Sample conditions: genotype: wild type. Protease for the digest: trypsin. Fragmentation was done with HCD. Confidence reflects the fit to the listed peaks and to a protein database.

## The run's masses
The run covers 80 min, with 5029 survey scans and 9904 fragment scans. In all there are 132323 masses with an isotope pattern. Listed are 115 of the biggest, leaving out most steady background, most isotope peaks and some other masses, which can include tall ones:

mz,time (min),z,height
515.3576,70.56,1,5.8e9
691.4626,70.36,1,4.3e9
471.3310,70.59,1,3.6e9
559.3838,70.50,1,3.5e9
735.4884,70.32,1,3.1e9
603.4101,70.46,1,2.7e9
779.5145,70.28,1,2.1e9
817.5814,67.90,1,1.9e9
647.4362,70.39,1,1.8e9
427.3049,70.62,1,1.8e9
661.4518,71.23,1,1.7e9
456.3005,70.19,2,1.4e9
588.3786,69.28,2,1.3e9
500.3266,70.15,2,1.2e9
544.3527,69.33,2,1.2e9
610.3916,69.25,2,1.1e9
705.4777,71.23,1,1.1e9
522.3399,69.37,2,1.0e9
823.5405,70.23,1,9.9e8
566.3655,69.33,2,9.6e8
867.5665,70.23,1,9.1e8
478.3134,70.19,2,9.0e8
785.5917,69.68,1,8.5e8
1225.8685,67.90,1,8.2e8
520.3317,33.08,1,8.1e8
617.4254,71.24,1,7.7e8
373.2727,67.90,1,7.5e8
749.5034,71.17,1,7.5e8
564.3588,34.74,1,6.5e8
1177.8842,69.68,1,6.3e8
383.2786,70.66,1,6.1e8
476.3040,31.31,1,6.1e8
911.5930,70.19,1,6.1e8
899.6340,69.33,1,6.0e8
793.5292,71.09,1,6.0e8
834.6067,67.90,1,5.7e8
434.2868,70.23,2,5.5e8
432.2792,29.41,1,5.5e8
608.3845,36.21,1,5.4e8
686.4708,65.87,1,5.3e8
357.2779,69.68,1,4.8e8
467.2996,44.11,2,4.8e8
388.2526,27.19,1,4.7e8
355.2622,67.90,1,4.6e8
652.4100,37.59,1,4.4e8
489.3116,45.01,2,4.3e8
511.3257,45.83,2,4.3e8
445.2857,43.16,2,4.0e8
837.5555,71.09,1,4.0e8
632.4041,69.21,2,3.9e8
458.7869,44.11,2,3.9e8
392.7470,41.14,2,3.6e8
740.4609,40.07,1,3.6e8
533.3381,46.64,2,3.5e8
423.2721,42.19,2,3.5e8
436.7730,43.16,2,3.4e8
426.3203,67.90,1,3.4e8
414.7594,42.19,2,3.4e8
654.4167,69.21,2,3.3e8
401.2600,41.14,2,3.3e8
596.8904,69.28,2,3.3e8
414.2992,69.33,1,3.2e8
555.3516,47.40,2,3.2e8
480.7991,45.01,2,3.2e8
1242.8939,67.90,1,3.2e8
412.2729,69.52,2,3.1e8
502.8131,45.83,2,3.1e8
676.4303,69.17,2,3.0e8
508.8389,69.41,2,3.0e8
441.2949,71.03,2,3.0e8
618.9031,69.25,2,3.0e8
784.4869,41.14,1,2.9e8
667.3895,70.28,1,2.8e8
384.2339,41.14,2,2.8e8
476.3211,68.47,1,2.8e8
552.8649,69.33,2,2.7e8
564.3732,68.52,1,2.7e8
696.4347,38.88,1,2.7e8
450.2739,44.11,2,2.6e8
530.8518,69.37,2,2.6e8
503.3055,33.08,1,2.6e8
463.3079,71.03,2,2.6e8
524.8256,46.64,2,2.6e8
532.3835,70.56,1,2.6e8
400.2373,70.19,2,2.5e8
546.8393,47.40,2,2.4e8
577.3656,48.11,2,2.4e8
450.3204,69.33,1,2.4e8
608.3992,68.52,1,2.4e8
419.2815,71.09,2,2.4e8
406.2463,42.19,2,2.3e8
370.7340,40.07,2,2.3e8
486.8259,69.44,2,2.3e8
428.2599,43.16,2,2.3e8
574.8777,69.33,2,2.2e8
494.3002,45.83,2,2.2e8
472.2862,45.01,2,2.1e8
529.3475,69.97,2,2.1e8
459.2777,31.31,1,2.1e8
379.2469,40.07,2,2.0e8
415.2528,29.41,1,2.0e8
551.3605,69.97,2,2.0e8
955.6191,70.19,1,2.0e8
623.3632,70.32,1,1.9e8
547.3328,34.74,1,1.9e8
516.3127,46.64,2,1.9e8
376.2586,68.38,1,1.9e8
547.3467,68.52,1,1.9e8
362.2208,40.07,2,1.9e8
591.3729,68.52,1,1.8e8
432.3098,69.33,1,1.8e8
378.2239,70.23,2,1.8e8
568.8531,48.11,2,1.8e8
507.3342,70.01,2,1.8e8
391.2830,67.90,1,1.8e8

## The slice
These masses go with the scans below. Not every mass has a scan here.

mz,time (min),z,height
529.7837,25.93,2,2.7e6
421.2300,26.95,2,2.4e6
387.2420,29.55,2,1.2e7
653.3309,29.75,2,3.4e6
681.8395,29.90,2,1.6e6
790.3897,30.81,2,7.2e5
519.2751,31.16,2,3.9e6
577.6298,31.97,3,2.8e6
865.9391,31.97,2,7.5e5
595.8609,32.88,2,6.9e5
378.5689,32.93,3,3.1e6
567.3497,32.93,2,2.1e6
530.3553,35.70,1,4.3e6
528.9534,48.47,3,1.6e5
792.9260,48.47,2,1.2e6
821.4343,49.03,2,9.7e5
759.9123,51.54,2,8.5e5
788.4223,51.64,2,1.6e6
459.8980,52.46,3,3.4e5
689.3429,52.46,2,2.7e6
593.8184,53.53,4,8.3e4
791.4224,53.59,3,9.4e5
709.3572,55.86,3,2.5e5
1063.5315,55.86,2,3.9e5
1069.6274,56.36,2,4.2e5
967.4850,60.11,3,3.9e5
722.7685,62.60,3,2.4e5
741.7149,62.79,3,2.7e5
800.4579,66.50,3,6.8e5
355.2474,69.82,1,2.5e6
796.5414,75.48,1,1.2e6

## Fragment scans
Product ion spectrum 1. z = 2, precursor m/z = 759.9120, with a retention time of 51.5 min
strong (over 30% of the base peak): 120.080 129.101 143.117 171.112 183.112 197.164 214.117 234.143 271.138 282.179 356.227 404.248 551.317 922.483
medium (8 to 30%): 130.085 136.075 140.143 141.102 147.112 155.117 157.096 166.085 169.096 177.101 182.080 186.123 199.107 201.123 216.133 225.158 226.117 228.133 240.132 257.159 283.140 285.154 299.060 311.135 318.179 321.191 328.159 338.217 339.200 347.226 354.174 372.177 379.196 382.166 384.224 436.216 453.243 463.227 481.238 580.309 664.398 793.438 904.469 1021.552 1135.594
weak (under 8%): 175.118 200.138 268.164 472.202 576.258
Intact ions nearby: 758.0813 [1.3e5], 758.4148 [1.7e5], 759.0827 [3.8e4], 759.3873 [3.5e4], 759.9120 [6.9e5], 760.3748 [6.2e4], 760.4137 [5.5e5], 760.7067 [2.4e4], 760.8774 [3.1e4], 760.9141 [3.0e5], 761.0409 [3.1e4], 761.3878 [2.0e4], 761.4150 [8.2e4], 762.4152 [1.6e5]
Fragment ions:
m/z 147.112: y1 +K
m/z 234.143: y2 +S
m/z 347.226: y3 +I
m/z 404.248: y4 +G
m/z 551.317: y5 +F
m/z 664.398: y6 +L
m/z 793.438: y7 +E
m/z 922.483: y8 +E
m/z 1021.552: y9 +V
m/z 1135.594: y10 +N
m/z 171.112: b2 +GL
m/z 228.133: b3 +G
m/z 285.154: b4 +G
m/z 384.224: b5 +V
m/z 129.101: y1-H2O
m/z 130.085: y1-NH3
m/z 216.133: y2-H2O
m/z 904.469: y8-H2O
m/z 481.238: b6-NH3
m/z 580.309: b7-NH3
m/z 143.117: a2
m/z 200.138: a3
m/z 257.159: a4
m/z 356.227: a5
m/z 157.096: int(GV)
m/z 183.112: int(IS-H2O)
m/z 186.123: int(VN-CO)
m/z 201.123: int(IS)
m/z 214.117: int(VN)
m/z 271.138: int(GVN)
m/z 318.179: int(LFG)
m/z 328.159: int(GGVN)
m/z 372.177: int(EEL)
m/z 472.202: int(NVEE)
m/z 120.080: imm. F
Match: GLGGVNVEELFGISK (confidence 0.99)

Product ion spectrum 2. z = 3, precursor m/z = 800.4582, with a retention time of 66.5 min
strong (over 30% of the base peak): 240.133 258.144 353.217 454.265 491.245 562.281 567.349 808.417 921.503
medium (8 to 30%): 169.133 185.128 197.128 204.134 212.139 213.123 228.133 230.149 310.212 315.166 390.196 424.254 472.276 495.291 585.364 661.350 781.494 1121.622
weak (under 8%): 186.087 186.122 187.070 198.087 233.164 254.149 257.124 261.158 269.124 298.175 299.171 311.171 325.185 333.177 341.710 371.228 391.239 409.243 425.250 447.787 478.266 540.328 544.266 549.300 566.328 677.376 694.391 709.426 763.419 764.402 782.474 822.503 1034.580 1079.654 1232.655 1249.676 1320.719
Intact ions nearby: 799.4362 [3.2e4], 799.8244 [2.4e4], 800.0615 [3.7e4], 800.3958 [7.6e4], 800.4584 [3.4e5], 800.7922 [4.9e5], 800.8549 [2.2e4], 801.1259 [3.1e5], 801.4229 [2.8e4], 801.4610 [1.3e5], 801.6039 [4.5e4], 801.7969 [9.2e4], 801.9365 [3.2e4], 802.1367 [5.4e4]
Fragment ions:
m/z 204.134: y2 +GK
m/z 333.177: y3 +E
m/z 390.196: y4 +G
m/z 491.245: y5 +T
m/z 562.281: y6 +A
m/z 661.350: y7 +V
m/z 808.417: y8 +F
m/z 921.503: y9 +I
m/z 1034.580: y10 +I
m/z 1121.622: y11 +S
m/z 1249.676: y12 +Q
m/z 1320.719: y13 +A
m/z 258.144: b2 +(cam)-VT
m/z 371.228: b3 +L
m/z 472.276: b4 +T
m/z 585.364: b5 +L
m/z 1079.654: b10
m/z 186.122: y2-H2O
m/z 315.166: y3-H2O
m/z 544.266: y6-H2O
m/z 1232.655: y12-NH3
m/z 240.133: b2-H2O
m/z 353.217: b3-H2O
m/z 454.265: b4-H2O
m/z 567.349: b5-H2O
m/z 230.149: a2
m/z 169.133: int(PV-CO)
m/z 186.087: int(NA)
m/z 187.070: int(GE)
m/z 197.128: int(PV)
m/z 228.133: int(LN)
m/z 233.164: int(IF-CO)
m/z 257.124: int(NAA)
m/z 261.158: int(IF)
m/z 299.171: int(LNA)
m/z 310.212: int(LPV)
m/z 424.254: int(PVLN)
m/z 495.291: int(PVLNA)
m/z 566.328: int(PVLNAA)
Match: (cam)-VTLTLPVLNAAQSIIFVATGEGK (confidence 0.75)

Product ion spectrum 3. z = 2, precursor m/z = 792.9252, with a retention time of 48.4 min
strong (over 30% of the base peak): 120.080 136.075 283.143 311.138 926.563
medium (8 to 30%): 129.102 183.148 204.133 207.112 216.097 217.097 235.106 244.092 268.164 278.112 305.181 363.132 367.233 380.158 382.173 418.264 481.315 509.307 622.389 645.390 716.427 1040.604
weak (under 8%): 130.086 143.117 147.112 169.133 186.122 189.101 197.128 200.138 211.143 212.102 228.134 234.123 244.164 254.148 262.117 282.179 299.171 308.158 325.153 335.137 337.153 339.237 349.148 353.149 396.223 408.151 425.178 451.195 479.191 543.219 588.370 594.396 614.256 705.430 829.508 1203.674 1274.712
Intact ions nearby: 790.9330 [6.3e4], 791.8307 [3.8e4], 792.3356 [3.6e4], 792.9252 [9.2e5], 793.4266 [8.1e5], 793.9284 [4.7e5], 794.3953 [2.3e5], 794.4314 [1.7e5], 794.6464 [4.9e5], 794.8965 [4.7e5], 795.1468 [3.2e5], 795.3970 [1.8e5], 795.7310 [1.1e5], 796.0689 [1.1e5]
Fragment ions:
m/z 147.112: y1 +K
m/z 204.133: y2 +G
m/z 305.181: y3 +T
m/z 418.264: y4 +L
m/z 588.370: y6 +GL
m/z 645.390: y7 +G
m/z 716.427: y8 +A
m/z 829.508: y9 +L
m/z 926.563: y10 +P
m/z 1040.604: y11 +N
m/z 1203.674: y12 +Y
m/z 1274.712: y13 +A
m/z 311.138: b2 +FY
m/z 382.173: b3 +A
m/z 129.102: y1-H2O
m/z 130.086: y1-NH3
m/z 186.122: y2-H2O
m/z 283.143: a2
m/z 183.148: int(PL-CO)
m/z 207.112: int(YA-CO)
m/z 211.143: int(PL)
m/z 212.102: int(NP)
m/z 228.134: int(GGL)
m/z 235.106: int(YA)
m/z 278.112: int(YN)
m/z 282.179: int(PLA)
m/z 299.171: int(LAGG)
m/z 349.148: int(AYN)
m/z 396.223: int(NPLA)
m/z 509.307: int(PLAGGL)
m/z 120.080: imm. F
m/z 136.075: imm. Y
Match: FYAYNPLAGGLLTGK (confidence 0.99)

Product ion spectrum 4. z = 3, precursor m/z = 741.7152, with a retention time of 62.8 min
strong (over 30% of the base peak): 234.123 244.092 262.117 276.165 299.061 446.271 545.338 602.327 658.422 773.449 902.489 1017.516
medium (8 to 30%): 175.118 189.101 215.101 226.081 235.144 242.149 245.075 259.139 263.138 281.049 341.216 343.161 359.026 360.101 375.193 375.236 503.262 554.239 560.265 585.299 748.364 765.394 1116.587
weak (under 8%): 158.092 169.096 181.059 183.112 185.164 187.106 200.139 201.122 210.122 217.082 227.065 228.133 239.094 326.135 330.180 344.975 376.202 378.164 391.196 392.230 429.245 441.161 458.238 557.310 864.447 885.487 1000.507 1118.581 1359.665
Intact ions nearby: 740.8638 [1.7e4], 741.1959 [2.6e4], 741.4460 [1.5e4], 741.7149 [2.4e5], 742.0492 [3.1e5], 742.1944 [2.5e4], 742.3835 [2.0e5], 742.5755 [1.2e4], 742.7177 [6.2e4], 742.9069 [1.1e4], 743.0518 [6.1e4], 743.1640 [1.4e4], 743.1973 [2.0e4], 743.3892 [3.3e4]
Fragment ions:
m/z 175.118: y1 +R
m/z 276.165: y2 +T
m/z 375.236: y3 +V
m/z 446.271: y4 +A
m/z 545.338: y5 +V
m/z 658.422: y6 +I
m/z 773.449: y7 +D
m/z 902.489: y8 +E
m/z 1017.516: y9 +D
m/z 1116.587: y10 +V
m/z 1359.665: y12 +DQ
m/z 262.117: b2 +(cam)-GF
m/z 503.262: b4 +IQ
m/z 602.327: b5 +V
m/z 765.394: b6 +Y
m/z 158.092: y1-NH3
m/z 259.139: y2-NH3
m/z 429.245: y4-NH3
m/z 585.299: b5-NH3
m/z 748.364: b6-NH3
m/z 234.123: a2
m/z 183.112: int(VT-H2O)
m/z 187.106: int(VD-CO)
m/z 200.139: int(QV-CO)
m/z 201.122: int(VT)
m/z 215.101: int(VD)
m/z 217.082: int(DE-CO)
m/z 227.065: int(DE-H2O)
m/z 228.133: int(QV)
m/z 235.144: int(VY-CO)
m/z 242.149: int(IQ)
m/z 244.092: int(DQ)
m/z 245.075: int(DE)
m/z 263.138: int(VY)
m/z 341.216: int(IQV)
m/z 343.161: int(VDQ)
m/z 360.101: int(DED)
m/z 378.164: int(YVD)
m/z 391.196: int(QVY)
Match: (cam)-GFIQVYVDQVDEDIVAVTR (confidence 0.70)

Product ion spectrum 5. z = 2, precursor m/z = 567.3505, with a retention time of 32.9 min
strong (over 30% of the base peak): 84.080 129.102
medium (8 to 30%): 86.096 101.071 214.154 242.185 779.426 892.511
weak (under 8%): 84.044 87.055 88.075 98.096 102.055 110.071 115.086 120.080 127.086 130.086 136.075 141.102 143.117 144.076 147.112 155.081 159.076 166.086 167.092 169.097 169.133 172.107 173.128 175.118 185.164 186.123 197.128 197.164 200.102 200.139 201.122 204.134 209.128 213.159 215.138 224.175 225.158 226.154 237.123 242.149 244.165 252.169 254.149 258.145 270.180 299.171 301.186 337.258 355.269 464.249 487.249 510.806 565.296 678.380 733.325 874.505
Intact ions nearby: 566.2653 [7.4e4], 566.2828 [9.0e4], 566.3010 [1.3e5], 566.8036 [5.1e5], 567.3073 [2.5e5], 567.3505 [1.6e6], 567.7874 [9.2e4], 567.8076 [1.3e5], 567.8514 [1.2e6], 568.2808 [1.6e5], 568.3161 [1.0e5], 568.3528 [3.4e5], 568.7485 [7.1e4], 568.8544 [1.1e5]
Fragment ions:
m/z 147.112: y1 +K
m/z 244.165: y2 +P
m/z 301.186: y3 +G
m/z 464.249: y4 +Y
m/z 565.296: y5 +T
m/z 678.380: y6 +I
m/z 779.426: y7 +T
m/z 892.511: y8 +L
m/z 510.806: y9²⁺ +K
m/z 242.185: b2 +IK
m/z 355.269: b3 +L
m/z 129.102: y1-H2O
m/z 130.086: y1-NH3
m/z 226.154: y2-H2O
m/z 874.505: y8-H2O
m/z 224.175: b2-H2O
m/z 225.158: b2-NH3
m/z 337.258: b3-H2O
m/z 84.080: imm. K-NH3
m/z 86.096: imm. L/I
m/z 136.075: imm. Y
Match: IKLTITYGPK (confidence 0.99)

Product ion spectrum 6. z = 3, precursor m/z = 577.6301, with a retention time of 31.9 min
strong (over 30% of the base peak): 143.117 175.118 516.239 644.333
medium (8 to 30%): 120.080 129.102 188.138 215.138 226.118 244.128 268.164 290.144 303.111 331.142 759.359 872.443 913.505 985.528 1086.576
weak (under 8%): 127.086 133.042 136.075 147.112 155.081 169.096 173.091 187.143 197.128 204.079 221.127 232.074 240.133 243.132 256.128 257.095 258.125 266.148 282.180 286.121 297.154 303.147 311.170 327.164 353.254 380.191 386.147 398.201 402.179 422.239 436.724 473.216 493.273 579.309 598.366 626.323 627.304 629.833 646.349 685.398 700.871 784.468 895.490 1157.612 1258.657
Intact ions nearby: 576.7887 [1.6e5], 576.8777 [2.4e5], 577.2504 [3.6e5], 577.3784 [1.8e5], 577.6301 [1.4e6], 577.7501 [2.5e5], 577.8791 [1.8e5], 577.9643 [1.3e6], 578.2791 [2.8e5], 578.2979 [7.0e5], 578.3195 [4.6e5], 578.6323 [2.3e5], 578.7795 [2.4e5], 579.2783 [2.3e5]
Fragment ions:
m/z 175.118: y1 +R
m/z 290.144: y2 +D
m/z 516.239: y4 +PE
m/z 644.333: y5 +K
m/z 759.359: y6 +D
m/z 872.443: y7 +L
m/z 436.724: y7²⁺
m/z 985.528: y8 +I
m/z 1086.576: y9 +T
m/z 1157.612: y10 +A
m/z 579.309: y10²⁺
m/z 1258.657: y11 +T
m/z 629.833: y11²⁺
m/z 700.871: y13²⁺ +AA
m/z 331.142: b2 +(cam)-LC(cam)
m/z 402.179: b3 +A
m/z 473.216: b4 +A
m/z 626.323: y5-H2O
m/z 143.117: a1
m/z 303.147: a2
m/z 155.081: int(AT-H2O)
m/z 173.091: int(AT)
m/z 187.143: int(TI-CO)
m/z 197.128: int(TI-H2O)
m/z 204.079: int(C(cam)A-CO)
m/z 215.138: int(TI)
m/z 232.074: int(C(cam)A)
m/z 244.128: int(DK)
m/z 303.111: int(C(cam)AA)
m/z 133.042: imm. C(cam)
Match: (cam)-LC(cam)AATATILDKPEDR (confidence 0.90)

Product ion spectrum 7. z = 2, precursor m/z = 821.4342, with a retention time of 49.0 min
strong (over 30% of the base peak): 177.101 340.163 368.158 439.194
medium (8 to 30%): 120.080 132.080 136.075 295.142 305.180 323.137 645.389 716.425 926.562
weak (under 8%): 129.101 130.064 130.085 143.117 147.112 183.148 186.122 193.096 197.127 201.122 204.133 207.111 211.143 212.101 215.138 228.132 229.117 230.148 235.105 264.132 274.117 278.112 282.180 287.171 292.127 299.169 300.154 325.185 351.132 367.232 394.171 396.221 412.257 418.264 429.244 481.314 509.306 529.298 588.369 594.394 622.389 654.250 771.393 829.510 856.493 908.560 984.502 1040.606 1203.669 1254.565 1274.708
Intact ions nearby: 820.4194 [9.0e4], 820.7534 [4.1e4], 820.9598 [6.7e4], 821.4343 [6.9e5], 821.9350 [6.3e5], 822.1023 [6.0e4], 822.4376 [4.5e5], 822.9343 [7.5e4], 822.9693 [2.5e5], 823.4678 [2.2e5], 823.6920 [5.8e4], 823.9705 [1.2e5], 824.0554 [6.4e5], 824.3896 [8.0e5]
Relative to scan 3, this peptide measures about 57.02 Da heavier. Shared peaks include scan 3's y6, y7, y8, y9, y10, y11, y12 and y13. Moved by the same mass: scan 3's b2 to 368.158, b3 to 439.194.
Fragment ions:
m/z 147.112: y1 +K
m/z 204.133: y2 +G
m/z 305.180: y3 +T
m/z 418.264: y4 +L
m/z 588.369: y6 +GL
m/z 645.389: y7 +G
m/z 716.425: y8 +A
m/z 829.510: y9 +L
m/z 926.562: y10 +P
m/z 1040.606: y11 +N
m/z 1203.669: y12 +Y
m/z 1274.708: y13 +A
m/z 368.158: b2 +(cam)-FY
m/z 439.194: b3 +A
m/z 129.101: y1-H2O
m/z 130.085: y1-NH3
m/z 186.122: y2-H2O
m/z 287.171: y3-H2O
m/z 908.560: y10-H2O
m/z 177.101: a1
m/z 340.163: a2
m/z 183.148: int(PL-CO)
m/z 197.127: int(LT-H2O)
m/z 207.111: int(YA-CO)
m/z 211.143: int(PL)
m/z 212.101: int(NP)
m/z 215.138: int(LT)
m/z 228.132: int(GGL)
m/z 235.105: int(YA)
m/z 278.112: int(YN)
m/z 282.180: int(PLA)
m/z 299.169: int(LAGG)
m/z 325.185: int(NPL)
m/z 396.221: int(NPLA)
m/z 509.306: int(PLAGGL)
m/z 120.080: imm. F
m/z 136.075: imm. Y
Match: (cam)-FYAYNPLAGGLLTGK (confidence 0.70)

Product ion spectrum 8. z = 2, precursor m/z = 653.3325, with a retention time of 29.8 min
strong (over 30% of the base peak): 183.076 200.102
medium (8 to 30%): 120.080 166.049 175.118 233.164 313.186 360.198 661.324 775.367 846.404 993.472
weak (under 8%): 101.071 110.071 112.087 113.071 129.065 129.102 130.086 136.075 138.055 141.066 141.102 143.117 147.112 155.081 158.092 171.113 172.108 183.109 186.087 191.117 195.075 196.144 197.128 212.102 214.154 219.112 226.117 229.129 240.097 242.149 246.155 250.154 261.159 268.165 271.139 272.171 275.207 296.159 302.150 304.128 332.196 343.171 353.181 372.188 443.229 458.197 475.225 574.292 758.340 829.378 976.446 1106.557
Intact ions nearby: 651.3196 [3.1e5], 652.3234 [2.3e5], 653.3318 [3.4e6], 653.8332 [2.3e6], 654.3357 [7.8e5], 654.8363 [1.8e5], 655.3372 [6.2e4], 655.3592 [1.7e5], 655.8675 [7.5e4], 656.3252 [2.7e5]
Fragment ions:
m/z 175.118: y1 +R
m/z 246.155: y2 +A
m/z 360.198: y3 +N
m/z 475.225: y4 +D
m/z 574.292: y5 +V
m/z 661.324: y6 +S
m/z 775.367: y7 +N
m/z 846.404: y8 +A
m/z 993.472: y9 +F
m/z 1106.557: y10 +I
m/z 200.102: b2 +AQ
m/z 313.186: b3 +I
m/z 158.092: y1-NH3
m/z 229.129: y2-NH3
m/z 343.171: y3-NH3
m/z 458.197: y4-NH3
m/z 758.340: y7-NH3
m/z 829.378: y8-NH3
m/z 976.446: y9-NH3
m/z 183.076: b2-NH3
m/z 296.159: b3-NH3
m/z 443.229: b4-NH3
m/z 172.108: a2
m/z 186.087: int(AN)
m/z 191.117: int(FA-CO)
m/z 214.154: int(QI-CO)
m/z 219.112: int(FA)
m/z 233.164: int(IF-CO)
m/z 242.149: int(QI)
m/z 261.159: int(IF)
m/z 332.196: int(IFA)
m/z 372.188: int(ANSV)
m/z 101.071: imm. Q
m/z 112.087: imm. R-NH3
m/z 120.080: imm. F
Match: AQIFANSVDNAR (confidence 0.99)

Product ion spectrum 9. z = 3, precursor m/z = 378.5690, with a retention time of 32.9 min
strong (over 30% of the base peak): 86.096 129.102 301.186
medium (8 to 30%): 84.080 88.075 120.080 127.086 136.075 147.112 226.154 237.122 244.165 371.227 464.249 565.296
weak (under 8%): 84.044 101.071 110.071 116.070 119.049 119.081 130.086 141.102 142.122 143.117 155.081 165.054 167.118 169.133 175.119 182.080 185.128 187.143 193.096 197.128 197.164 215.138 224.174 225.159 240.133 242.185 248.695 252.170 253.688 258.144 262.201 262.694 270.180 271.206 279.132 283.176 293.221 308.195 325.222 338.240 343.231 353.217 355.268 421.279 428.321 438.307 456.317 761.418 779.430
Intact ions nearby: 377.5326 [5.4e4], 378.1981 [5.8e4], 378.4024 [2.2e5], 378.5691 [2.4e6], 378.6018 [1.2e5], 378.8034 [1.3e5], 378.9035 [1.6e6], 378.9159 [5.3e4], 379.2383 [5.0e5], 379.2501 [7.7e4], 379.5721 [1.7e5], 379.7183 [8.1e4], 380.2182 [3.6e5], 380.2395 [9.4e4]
The same neutral mass as scan 5, in a different charge state and at about the same time. Recurring here: scan 5's b2, b3, y1, y2, y3, y4, y5 and y7.
Fragment ions:
m/z 147.112: y1 +K
m/z 244.165: y2 +P
m/z 301.186: y3 +G
m/z 464.249: y4 +Y
m/z 565.296: y5 +T
m/z 779.430: y7 +TI
m/z 242.185: b2 +IK
m/z 355.268: b3 +L
m/z 456.317: b4 +T
m/z 129.102: y1-H2O
m/z 130.086: y1-NH3
m/z 226.154: y2-H2O
m/z 283.176: y3-H2O
m/z 761.418: y7-H2O
m/z 224.174: b2-H2O
m/z 225.159: b2-NH3
m/z 338.240: b3-NH3
m/z 169.133: b3-H2O²⁺
m/z 438.307: b4-H2O
m/z 428.321: a4
m/z 127.086: int(GP-CO)
m/z 155.081: int(GP)
m/z 187.143: int(LT-CO)
m/z 197.128: int(LT-H2O)
m/z 215.138: int(LT)
m/z 325.222: int(KLT-H2O)
m/z 343.231: int(KLT)
m/z 84.080: imm. K-NH3
m/z 86.096: imm. L/I
m/z 136.075: imm. Y
Match: IKLTITYGPK (confidence 0.99)

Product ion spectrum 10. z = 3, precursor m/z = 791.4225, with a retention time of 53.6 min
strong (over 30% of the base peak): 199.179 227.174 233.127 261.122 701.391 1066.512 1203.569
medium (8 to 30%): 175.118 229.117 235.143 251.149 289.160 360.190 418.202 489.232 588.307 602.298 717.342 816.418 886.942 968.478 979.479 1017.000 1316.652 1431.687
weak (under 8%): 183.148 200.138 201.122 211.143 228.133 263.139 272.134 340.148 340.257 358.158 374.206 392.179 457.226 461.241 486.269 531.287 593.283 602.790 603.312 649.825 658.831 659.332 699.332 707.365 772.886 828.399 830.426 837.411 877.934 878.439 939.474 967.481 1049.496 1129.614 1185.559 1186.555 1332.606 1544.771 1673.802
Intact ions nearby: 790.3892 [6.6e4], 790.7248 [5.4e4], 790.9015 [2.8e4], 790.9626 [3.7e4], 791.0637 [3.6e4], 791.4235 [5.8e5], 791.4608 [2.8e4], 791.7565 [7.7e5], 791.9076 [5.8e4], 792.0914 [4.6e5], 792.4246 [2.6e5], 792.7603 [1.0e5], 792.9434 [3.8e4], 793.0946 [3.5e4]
Fragment ions:
m/z 175.118: y1 +R
m/z 289.160: y2 +N
m/z 418.202: y3 +E
m/z 531.287: y4 +I
m/z 588.307: y5 +G
m/z 701.391: y6 +L
m/z 816.418: y7 +D
m/z 979.479: y8 +Y
m/z 1066.512: y9 +S
m/z 1203.569: y10 +H
m/z 1316.652: y11 +L
m/z 658.831: y11²⁺
m/z 1431.687: y12 +D
m/z 1544.771: y13 +L
m/z 772.886: y13²⁺
m/z 1673.802: y14 +E
m/z 837.411: y14²⁺
m/z 886.942: y15²⁺ +V
m/z 968.478: y16²⁺ +Y
m/z 1017.000: y17²⁺ +P
m/z 227.174: b2 +LI
m/z 340.257: b3 +L
m/z 272.134: y2-NH3
m/z 1185.559: y10-H2O
m/z 593.283: y10-H2O²⁺
m/z 649.825: y11-H2O²⁺
m/z 828.399: y14-H2O²⁺
m/z 877.934: y15-H2O²⁺
m/z 199.179: a2
m/z 183.148: int(LP-CO)
m/z 201.122: int(VE-CO)
m/z 211.143: int(LP)
m/z 229.117: int(VE)
m/z 233.127: int(PY-CO)
m/z 235.143: int(YV-CO)
m/z 251.149: int(LH)
m/z 261.122: int(PY)
m/z 263.139: int(YV)
m/z 340.148: int(ELD-H2O)
m/z 358.158: int(ELD)
m/z 360.190: int(PYV)
m/z 374.206: int(LPY)
m/z 392.179: int(YVE)
m/z 457.226: int(VELD)
m/z 489.232: int(PYVE)
m/z 717.342: int(PYVELD)
m/z 659.332: y11²⁺ isotope
m/z 878.439: y15-H2O²⁺ isotope
m/z 1186.555: y10-H2O isotope
Match: LILPYVELDLHSYDLGIENR (confidence 0.99)

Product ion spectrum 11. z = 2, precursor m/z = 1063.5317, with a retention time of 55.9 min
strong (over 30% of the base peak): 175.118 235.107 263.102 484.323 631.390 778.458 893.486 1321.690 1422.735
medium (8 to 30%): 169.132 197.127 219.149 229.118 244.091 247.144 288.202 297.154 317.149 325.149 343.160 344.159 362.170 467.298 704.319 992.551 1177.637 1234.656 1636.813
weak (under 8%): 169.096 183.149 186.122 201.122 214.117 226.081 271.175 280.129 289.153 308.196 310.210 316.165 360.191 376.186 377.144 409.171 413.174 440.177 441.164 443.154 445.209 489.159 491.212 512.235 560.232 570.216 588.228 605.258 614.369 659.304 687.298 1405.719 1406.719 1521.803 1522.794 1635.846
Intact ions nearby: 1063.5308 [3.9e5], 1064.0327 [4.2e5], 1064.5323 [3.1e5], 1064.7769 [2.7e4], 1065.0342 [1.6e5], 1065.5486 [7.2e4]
Fragment ions:
m/z 175.118: y1 +R
m/z 288.202: y2 +L
m/z 484.323: y4 +PV
m/z 631.390: y5 +F
m/z 778.458: y6 +F
m/z 893.486: y7 +D
m/z 992.551: y8 +V
m/z 1177.637: y10 +NA
m/z 1234.656: y11 +G
m/z 1321.690: y12 +S
m/z 1422.735: y13 +T
m/z 1521.803: y14 +V
m/z 1635.846: y15 +N
m/z 263.102: b2 +DF
m/z 362.170: b3 +V
m/z 491.212: b4 +E
m/z 605.258: b5 +N
m/z 704.319: b6 +V
m/z 271.175: y2-NH3
m/z 467.298: y4-NH3
m/z 614.369: y5-NH3
m/z 1405.719: y13-NH3
m/z 344.159: b3-H2O
m/z 588.228: b5-NH3
m/z 687.298: b6-NH3
m/z 235.107: a2
m/z 169.132: int(PV-CO)
m/z 186.122: int(NV-CO)
m/z 197.127: int(PV)
m/z 201.122: int(VT)
m/z 214.117: int(NV)
m/z 219.149: int(FV-CO)
m/z 226.081: int(EN-H2O)
m/z 229.118: int(VE)
m/z 244.091: int(EN)
m/z 247.144: int(FV)
m/z 310.210: int(PVL)
m/z 325.149: int(VEN-H2O)
m/z 343.160: int(VEN)
m/z 376.186: int(FVE)
m/z 1406.719: y13-NH3 isotope
m/z 1522.794: y14 isotope
Match: DFVENVTSGNAVDFFPVLR (confidence 0.99)

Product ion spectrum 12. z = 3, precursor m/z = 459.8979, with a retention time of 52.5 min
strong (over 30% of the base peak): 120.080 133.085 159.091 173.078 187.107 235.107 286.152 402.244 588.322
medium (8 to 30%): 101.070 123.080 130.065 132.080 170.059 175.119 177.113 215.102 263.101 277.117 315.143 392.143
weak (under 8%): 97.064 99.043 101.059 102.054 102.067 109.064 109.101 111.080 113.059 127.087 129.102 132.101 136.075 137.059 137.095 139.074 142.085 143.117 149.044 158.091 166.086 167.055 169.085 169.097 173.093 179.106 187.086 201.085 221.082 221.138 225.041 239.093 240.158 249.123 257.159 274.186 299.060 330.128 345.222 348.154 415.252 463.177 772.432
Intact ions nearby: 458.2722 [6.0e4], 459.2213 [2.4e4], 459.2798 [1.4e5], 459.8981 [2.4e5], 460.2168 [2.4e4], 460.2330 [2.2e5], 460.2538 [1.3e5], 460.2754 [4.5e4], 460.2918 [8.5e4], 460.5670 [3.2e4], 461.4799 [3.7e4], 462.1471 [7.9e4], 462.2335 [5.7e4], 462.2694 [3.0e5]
Fragment ions:
m/z 175.119: y1 +R
m/z 274.186: y2 +V
m/z 345.222: y3 +A
m/z 402.244: y4 +G
m/z 588.322: y5 +W
m/z 215.102: b2 +DV
m/z 330.128: b3 +D
m/z 158.091: y1-NH3
m/z 257.159: y2-NH3
m/z 286.152: y5-NH3²⁺
m/z 187.107: a2
m/z 173.093: int(EA-CO)
m/z 201.085: int(EA)
m/z 235.107: int(DF-CO)
m/z 249.123: int(FE-CO)
m/z 263.101: int(DF)
m/z 277.117: int(FE)
m/z 315.143: int(WGA)
m/z 348.154: int(FEA)
m/z 392.143: int(DFE)
m/z 463.177: int(DFEA)
m/z 102.054: imm. E
m/z 120.080: imm. F
m/z 159.091: imm. W
Match: DVDFEAIWGAVR (confidence 0.99)

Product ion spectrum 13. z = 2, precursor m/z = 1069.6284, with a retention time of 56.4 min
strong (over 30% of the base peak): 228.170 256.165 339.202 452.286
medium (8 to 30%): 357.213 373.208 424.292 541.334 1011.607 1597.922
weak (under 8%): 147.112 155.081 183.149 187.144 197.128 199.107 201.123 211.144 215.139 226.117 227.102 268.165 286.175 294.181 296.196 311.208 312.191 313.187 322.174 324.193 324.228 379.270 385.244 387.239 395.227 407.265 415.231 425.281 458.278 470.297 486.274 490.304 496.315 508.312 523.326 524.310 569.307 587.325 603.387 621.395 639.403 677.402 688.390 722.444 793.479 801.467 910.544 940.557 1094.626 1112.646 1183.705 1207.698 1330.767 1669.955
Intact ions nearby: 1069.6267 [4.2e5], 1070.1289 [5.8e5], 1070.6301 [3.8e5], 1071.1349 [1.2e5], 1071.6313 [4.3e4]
Fragment ions:
m/z 147.112: y1 +K
m/z 373.208: y3 +PE
m/z 688.390: y6 +TTL
m/z 801.467: y7 +L
m/z 1011.607: y9 +PL
m/z 1112.646: y10 +T
m/z 1183.705: y11 +A
m/z 1330.767: y12 +F
m/z 1597.922: y15 +PGL
m/z 256.165: b2 +(cam)-VV
m/z 357.213: b3 +T
m/z 470.297: b4 +I
m/z 541.334: b5 +A
m/z 339.202: b3-H2O
m/z 452.286: b4-H2O
m/z 523.326: b5-H2O
m/z 677.402: b7-H2O
m/z 228.170: a2
m/z 155.081: int(PG)
m/z 183.149: int(PL-CO)
m/z 187.144: int(TI-CO)
m/z 197.128: int(TI-H2O)
m/z 199.107: int(TP)
m/z 201.123: int(VT)
m/z 211.144: int(PL)
m/z 215.139: int(TI)
m/z 226.117: int(APG)
m/z 227.102: int(PE)
m/z 268.165: int(PGL)
m/z 286.175: int(TIA)
m/z 294.181: int(TPL-H2O)
m/z 312.191: int(TPL)
m/z 324.228: int(PLL)
m/z 385.244: int(VTIA)
m/z 415.231: int(PGLF)
m/z 486.274: int(PGLFA)
m/z 639.403: int(PLLTTL)
Match: (cam)-VVTIAPGLFATPLLTTLPEK (confidence 0.70)

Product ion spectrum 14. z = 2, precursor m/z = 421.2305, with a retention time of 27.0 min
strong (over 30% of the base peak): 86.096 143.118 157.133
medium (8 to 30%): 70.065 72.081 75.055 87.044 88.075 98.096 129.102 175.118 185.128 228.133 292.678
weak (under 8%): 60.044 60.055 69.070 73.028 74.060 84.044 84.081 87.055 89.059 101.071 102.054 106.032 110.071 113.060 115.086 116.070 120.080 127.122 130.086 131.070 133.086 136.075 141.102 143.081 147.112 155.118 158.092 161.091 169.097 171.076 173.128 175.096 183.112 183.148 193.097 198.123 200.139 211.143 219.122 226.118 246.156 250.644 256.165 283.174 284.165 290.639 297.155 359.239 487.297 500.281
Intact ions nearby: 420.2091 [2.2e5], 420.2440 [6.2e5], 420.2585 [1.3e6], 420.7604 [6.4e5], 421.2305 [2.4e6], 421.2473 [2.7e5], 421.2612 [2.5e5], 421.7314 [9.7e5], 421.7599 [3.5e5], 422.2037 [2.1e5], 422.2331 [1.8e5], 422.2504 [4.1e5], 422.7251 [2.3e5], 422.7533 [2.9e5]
Fragment ions: no ion series assigned
Match: none found

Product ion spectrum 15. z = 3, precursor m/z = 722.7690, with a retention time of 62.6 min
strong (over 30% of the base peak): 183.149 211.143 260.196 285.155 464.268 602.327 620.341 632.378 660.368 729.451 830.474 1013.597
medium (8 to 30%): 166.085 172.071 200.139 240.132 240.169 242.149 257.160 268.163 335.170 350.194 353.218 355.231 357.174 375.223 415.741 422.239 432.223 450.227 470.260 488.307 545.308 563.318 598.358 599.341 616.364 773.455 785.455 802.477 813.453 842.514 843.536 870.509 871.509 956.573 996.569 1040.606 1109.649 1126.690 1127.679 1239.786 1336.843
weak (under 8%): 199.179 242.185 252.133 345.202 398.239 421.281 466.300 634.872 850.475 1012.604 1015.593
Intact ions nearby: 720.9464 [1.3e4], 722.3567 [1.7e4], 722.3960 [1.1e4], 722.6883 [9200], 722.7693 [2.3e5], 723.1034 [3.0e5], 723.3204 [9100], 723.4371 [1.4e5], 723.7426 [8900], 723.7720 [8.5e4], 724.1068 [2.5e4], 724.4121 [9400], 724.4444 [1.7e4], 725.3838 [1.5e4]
Fragment ions:
m/z 260.196: y2 +LK
m/z 375.223: y3 +D
m/z 488.307: y4 +L
m/z 616.364: y5 +Q
m/z 729.451: y6 +L
m/z 956.573: y8 +NI
m/z 1013.597: y9 +G
m/z 1126.690: y10 +I
m/z 1239.786: y11 +I
m/z 268.163: b2 +(cam)-LP
m/z 422.239: b4 +PG
m/z 620.341: b6 +PT
m/z 830.474: b8 +PL
m/z 1040.606: b10 +PI
m/z 242.185: y2-H2O
m/z 598.358: y5-H2O
m/z 599.341: y5-NH3
m/z 996.569: y9-NH3
m/z 1109.649: y10-NH3
m/z 602.327: b6-H2O
m/z 240.169: a2
m/z 802.477: a8
m/z 172.071: int(GN)
m/z 183.149: int(PL-CO)
m/z 211.143: int(PL)
m/z 242.149: int(LQ)
m/z 252.133: int(PPG)
m/z 285.155: int(IGN)
m/z 355.231: int(ILQ)
m/z 357.174: int(QLD)
m/z 398.239: int(IIGN)
m/z 421.281: int(PLPI)
m/z 470.260: int(LQLD)
m/z 563.318: int(PGPTPL)
Match: (cam)-LPPGPTPLPIIGNILQLDLK (confidence 0.45)

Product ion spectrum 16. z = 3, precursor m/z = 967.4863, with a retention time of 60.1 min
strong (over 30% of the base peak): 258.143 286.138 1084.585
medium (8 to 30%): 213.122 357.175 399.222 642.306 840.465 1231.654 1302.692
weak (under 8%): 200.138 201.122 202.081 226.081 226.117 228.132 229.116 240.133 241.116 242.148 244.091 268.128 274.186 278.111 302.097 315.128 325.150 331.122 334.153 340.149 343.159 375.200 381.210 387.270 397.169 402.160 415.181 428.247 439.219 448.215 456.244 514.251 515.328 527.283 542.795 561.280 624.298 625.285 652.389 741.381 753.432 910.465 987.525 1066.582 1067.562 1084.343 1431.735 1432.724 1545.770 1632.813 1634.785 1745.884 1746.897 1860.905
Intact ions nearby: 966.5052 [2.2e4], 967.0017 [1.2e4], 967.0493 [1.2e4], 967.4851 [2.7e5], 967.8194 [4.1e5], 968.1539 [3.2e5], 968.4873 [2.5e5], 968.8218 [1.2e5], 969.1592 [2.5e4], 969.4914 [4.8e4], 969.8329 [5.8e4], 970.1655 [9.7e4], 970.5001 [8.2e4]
Fragment ions:
m/z 274.186: y2 +VR
m/z 387.270: y3 +L
m/z 515.328: y4 +Q
m/z 652.389: y5 +H
m/z 753.432: y6 +T
m/z 840.465: y7 +S
m/z 987.525: y8 +F
m/z 1084.585: y9 +P
m/z 542.795: y9²⁺
m/z 1231.654: y10 +F
m/z 1302.692: y11 +A
m/z 1431.735: y12 +E
m/z 1545.770: y13 +N
m/z 1632.813: y14 +S
m/z 1745.884: y15 +L
m/z 1860.905: y16 +D
m/z 286.138: b2 +(cam)-DI
m/z 399.222: b3 +L
m/z 527.283: b4 +Q
m/z 642.306: b5 +D
m/z 741.381: b6 +V
m/z 1066.582: y9-H2O
m/z 1067.562: y9-NH3
m/z 268.128: b2-H2O
m/z 381.210: b3-H2O
m/z 624.298: b5-H2O
m/z 625.285: b5-NH3
m/z 258.143: a2
m/z 201.122: int(LS)
m/z 202.081: int(SN)
m/z 229.116: int(LD)
m/z 242.148: int(LQ)
m/z 244.091: int(QD)
m/z 302.097: int(DAD)
m/z 315.128: int(NEA)
m/z 331.122: int(SNE)
m/z 343.159: int(QDV)
m/z 357.175: int(LQD)
m/z 402.160: int(SNEA)
m/z 415.181: int(LDAD)
m/z 456.244: int(LQDV)
m/z 1746.897: y15 isotope
Match: (cam)-DILQDVLDADLSNEAFPFSTHQLVR (confidence 0.70)

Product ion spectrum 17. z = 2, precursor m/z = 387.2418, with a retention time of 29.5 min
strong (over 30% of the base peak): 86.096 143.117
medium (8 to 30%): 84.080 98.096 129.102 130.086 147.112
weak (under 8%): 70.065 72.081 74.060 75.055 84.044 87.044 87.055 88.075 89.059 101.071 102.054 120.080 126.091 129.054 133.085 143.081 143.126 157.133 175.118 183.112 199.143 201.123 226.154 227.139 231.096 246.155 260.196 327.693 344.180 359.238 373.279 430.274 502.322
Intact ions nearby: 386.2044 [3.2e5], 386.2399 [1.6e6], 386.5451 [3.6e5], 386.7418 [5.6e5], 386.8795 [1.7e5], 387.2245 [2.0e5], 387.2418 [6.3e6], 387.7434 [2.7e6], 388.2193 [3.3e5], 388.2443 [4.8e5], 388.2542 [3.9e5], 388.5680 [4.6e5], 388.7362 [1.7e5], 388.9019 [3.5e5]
Fragment ions:
m/z 147.112: y1 +K
m/z 260.196: y2 +I
m/z 373.279: y3 +I
m/z 502.322: y4 +E
m/z 129.102: y1-H2O
m/z 130.086: y1-NH3
m/z 74.060: a1
m/z 84.044: imm. E-H2O
m/z 84.080: imm. K-NH3
m/z 86.096: imm. L/I
m/z 102.054: imm. E
Match: TGIEIIK (confidence 0.70)

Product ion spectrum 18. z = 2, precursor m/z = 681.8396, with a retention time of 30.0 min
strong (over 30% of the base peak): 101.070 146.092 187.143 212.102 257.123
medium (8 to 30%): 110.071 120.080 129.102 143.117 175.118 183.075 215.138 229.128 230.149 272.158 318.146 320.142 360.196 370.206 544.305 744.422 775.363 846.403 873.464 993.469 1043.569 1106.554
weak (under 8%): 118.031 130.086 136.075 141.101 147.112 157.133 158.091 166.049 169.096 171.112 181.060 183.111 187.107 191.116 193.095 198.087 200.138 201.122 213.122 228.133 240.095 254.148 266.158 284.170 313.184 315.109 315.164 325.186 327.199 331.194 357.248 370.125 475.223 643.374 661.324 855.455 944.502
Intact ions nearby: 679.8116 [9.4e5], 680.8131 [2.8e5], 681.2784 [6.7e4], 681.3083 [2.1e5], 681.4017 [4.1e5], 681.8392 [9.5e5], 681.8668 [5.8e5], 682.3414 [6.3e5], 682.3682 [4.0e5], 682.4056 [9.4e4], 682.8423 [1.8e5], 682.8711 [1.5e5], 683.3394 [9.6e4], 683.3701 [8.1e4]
Relative to scan 8, the neutral mass is about 57.01 Da heavier. Recurring here: scan 8's y1, y3, y4, y6, y7, y8, y9 and y10. Shifted by that mass: that scan's b2 to 257.123, b3 to 370.206.
Fragment ions:
m/z 175.118: y1 +R
m/z 360.196: y3 +NA
m/z 475.223: y4 +D
m/z 661.324: y6 +SV
m/z 775.363: y7 +N
m/z 846.403: y8 +A
m/z 993.469: y9 +F
m/z 1106.554: y10 +I
m/z 257.123: b2 +(cam)-AQ
m/z 370.206: b3 +I
m/z 158.091: y1-NH3
m/z 240.095: b2-NH3
m/z 101.070: a1
m/z 229.128: a2
m/z 120.080: imm. F
Match: (cam)-AQIFANSVDNAR (confidence 0.70)

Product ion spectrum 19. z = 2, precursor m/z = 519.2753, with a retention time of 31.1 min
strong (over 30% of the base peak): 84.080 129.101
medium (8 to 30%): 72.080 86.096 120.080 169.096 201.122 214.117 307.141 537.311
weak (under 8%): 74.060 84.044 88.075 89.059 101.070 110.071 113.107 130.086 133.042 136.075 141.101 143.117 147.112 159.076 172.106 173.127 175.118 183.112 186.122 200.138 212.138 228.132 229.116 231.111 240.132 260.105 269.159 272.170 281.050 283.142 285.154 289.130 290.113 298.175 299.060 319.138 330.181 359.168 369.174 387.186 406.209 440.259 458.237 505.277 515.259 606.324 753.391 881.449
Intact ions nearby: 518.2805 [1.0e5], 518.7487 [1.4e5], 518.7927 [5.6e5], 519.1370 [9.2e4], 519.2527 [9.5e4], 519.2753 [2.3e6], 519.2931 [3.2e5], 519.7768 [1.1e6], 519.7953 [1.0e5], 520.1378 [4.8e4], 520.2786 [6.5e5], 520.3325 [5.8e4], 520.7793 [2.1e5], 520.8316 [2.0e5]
Fragment ions:
m/z 147.112: y1 +K
m/z 307.141: y2 +C(cam)
m/z 406.209: y3 +V
m/z 505.277: y4 +V
m/z 606.324: y5 +T
m/z 753.391: y6 +F
m/z 881.449: y8 +GA
m/z 214.117: b2 +(cam)-VG
m/z 285.154: b3 +A
m/z 130.086: y1-NH3
m/z 289.130: y2-H2O
m/z 290.113: y2-NH3
m/z 515.259: b5-H2O
m/z 129.101: a1
m/z 186.122: a2
m/z 173.127: int(TV-CO)
m/z 183.112: int(TV-H2O)
m/z 201.122: int(TV)
m/z 260.105: int(VC(cam))
m/z 72.080: imm. V
m/z 74.060: imm. T
m/z 84.080: imm. K-NH3
m/z 120.080: imm. F
m/z 133.042: imm. C(cam)
Match: (cam)-VGAFTVVC(cam)K (confidence 0.90)

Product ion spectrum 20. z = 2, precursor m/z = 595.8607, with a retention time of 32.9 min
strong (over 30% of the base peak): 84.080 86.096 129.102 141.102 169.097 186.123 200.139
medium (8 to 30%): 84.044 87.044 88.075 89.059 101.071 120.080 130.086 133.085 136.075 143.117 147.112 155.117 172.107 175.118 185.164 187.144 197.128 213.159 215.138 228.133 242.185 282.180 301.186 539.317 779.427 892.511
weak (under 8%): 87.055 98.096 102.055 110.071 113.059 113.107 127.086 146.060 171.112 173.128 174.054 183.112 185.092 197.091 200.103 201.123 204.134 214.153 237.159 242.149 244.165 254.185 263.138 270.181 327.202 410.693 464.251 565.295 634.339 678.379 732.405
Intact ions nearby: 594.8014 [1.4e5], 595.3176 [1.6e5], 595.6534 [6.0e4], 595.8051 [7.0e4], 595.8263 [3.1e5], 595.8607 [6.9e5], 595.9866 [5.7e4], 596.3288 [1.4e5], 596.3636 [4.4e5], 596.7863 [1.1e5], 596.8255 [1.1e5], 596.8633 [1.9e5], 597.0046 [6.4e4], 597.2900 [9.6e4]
Relative to scan 5, this peptide measures about 57.02 Da heavier. Recurring here: scan 5's y1, y2, y3, y4, y5, y6, y7 and y8.
Fragment ions:
m/z 147.112: y1 +K
m/z 244.165: y2 +P
m/z 301.186: y3 +G
m/z 464.251: y4 +Y
m/z 565.295: y5 +T
m/z 678.379: y6 +I
m/z 779.427: y7 +T
m/z 892.511: y8 +L
m/z 171.112: b1 +(cam)-I
m/z 129.102: y1-H2O
m/z 130.086: y1-NH3
m/z 282.180: b2-NH3
m/z 143.117: a1
m/z 84.080: imm. K-NH3
m/z 86.096: imm. L/I
m/z 136.075: imm. Y
Match: (cam)-IKLTITYGPK (confidence 0.65); or IK(cam)LTITYGPK (confidence 0.05)

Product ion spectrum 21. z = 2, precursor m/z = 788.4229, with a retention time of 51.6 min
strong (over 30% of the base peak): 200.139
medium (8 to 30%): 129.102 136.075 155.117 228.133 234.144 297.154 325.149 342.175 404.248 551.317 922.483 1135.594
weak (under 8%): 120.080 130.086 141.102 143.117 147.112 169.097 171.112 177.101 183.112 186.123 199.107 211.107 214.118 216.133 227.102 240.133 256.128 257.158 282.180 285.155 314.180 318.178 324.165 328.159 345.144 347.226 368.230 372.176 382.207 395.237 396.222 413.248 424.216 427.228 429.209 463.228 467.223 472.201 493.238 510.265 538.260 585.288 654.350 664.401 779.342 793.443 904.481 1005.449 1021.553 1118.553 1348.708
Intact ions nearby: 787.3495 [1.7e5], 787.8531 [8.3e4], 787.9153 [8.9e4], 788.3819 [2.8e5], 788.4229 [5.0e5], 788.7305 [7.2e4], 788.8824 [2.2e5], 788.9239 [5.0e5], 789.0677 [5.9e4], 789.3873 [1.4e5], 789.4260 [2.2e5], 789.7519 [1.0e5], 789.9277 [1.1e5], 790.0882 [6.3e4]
Fragment ions:
m/z 147.112: y1 +K
m/z 234.144: y2 +S
m/z 347.226: y3 +I
m/z 404.248: y4 +G
m/z 551.317: y5 +F
m/z 664.401: y6 +L
m/z 793.443: y7 +E
m/z 922.483: y8 +E
m/z 1021.553: y9 +V
m/z 1135.594: y10 +N
m/z 1348.708: y13 +GGV
m/z 228.133: b2 +(cam)-GL
m/z 285.155: b3 +G
m/z 342.175: b4 +G
m/z 654.350: b7 +VNV
m/z 129.102: y1-H2O
m/z 130.086: y1-NH3
m/z 216.133: y2-H2O
m/z 904.481: y8-H2O
m/z 324.165: b4-H2O
m/z 538.260: b6-NH3
m/z 200.139: a2
m/z 257.158: a3
m/z 314.180: a4
m/z 143.117: int(LG-CO)
m/z 171.112: int(LG)
m/z 186.123: int(VN-CO)
m/z 214.118: int(VN)
m/z 318.178: int(LFG)
m/z 328.159: int(GGVN)
m/z 372.176: int(EEL)
m/z 472.201: int(NVEE)
m/z 120.080: imm. F
Match: (cam)-GLGGVNVEELFGISK (confidence 0.45)

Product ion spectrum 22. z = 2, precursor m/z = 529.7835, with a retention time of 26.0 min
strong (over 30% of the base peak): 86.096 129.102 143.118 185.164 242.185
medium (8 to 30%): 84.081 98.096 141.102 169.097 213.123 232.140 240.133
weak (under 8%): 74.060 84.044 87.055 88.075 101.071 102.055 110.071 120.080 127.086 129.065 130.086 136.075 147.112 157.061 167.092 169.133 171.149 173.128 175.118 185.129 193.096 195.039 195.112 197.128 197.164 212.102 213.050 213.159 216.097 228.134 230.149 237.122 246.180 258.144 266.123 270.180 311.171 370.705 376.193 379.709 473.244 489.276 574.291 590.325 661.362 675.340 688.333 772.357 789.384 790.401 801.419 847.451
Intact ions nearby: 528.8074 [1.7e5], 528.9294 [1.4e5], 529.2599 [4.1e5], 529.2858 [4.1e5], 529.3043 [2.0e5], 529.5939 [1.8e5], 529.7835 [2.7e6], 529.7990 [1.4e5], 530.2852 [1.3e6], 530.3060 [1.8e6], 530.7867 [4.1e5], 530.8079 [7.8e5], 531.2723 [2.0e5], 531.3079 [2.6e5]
Fragment ions:
m/z 175.118: y1 +R
m/z 376.193: y3 +NS
m/z 473.244: y4 +P
m/z 574.291: y5 +T
m/z 688.333: y6 +N
m/z 801.419: y7 +I
m/z 258.144: b2 +(cam)-LS
m/z 240.133: b2-H2O
m/z 143.118: a1
m/z 230.149: a2
m/z 74.060: imm. T
m/z 86.096: imm. L/I
m/z 87.055: imm. N
Match: (cam)-LSINTPNSR (confidence 0.75)

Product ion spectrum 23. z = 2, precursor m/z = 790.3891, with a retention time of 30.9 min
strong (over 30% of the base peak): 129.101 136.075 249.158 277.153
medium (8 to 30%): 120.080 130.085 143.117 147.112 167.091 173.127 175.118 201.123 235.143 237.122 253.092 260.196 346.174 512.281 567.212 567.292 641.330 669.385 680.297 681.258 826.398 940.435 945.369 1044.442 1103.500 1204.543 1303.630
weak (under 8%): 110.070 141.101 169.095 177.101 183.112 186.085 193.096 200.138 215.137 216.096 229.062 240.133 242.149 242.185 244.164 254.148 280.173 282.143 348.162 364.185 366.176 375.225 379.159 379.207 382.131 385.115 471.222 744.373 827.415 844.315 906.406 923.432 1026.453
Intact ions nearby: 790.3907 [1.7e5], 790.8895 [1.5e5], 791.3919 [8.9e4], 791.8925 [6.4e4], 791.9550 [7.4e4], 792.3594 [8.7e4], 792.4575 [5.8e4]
Fragment ions:
m/z 147.112: y1 +K
m/z 260.196: y2 +I
m/z 375.225: y3 +D
m/z 512.281: y4 +H
m/z 641.330: y5 +E
m/z 826.398: y7 +GQ
m/z 940.435: y8 +N
m/z 1103.500: y9 +Y
m/z 1204.543: y10 +T
m/z 1303.630: y11 +V
m/z 277.153: b2 +LY
m/z 129.101: y1-H2O
m/z 130.085: y1-NH3
m/z 242.185: y2-H2O
m/z 923.432: y8-NH3
m/z 249.158: a2
m/z 173.127: int(VT-CO)
m/z 183.112: int(VT-H2O)
m/z 186.085: int(GQ)
m/z 201.123: int(VT)
m/z 253.092: int(HD)
m/z 346.174: int(YVT-H2O)
m/z 364.185: int(YVT)
m/z 366.176: int(HDI)
m/z 379.159: int(TYN)
m/z 382.131: int(EHD)
m/z 110.070: imm. H
m/z 136.075: imm. Y
Match: LYVTYNGQEHDIK (confidence 0.99)

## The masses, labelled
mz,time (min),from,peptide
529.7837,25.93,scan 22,(cam)-LSINTPNSR (uncertain)
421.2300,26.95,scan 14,unknown
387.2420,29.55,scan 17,TGIEIIK (uncertain)
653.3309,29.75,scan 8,AQIFANSVDNAR
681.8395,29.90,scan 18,(cam)-AQIFANSVDNAR (uncertain)
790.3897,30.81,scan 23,LYVTYNGQEHDIK
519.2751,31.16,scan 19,(cam)-VGAFTVVC(cam)K
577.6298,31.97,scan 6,(cam)-LC(cam)AATATILDKPEDR
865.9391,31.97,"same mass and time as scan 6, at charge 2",(cam)-LC(cam)AATATILDKPEDR
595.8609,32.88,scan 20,(cam)-IKLTITYGPK (uncertain)
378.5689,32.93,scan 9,IKLTITYGPK
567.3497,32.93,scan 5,IKLTITYGPK
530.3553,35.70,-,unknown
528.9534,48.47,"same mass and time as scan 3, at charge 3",FYAYNPLAGGLLTGK
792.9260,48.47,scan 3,FYAYNPLAGGLLTGK
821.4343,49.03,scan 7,(cam)-FYAYNPLAGGLLTGK (uncertain)
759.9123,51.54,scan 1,GLGGVNVEELFGISK
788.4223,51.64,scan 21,(cam)-GLGGVNVEELFGISK (only a guess)
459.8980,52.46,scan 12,DVDFEAIWGAVR
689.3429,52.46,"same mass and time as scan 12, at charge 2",DVDFEAIWGAVR
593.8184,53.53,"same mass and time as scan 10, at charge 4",LILPYVELDLHSYDLGIENR
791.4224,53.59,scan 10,LILPYVELDLHSYDLGIENR
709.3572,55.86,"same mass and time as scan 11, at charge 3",DFVENVTSGNAVDFFPVLR
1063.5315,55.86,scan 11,DFVENVTSGNAVDFFPVLR
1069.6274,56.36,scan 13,(cam)-VVTIAPGLFATPLLTTLPEK (uncertain)
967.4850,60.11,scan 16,(cam)-DILQDVLDADLSNEAFPFSTHQLVR (uncertain)
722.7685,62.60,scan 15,(cam)-LPPGPTPLPIIGNILQLDLK (only a guess)
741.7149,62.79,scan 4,(cam)-GFIQVYVDQVDEDIVAVTR (uncertain)
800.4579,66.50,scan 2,(cam)-VTLTLPVLNAAQSIIFVATGEGK (uncertain)
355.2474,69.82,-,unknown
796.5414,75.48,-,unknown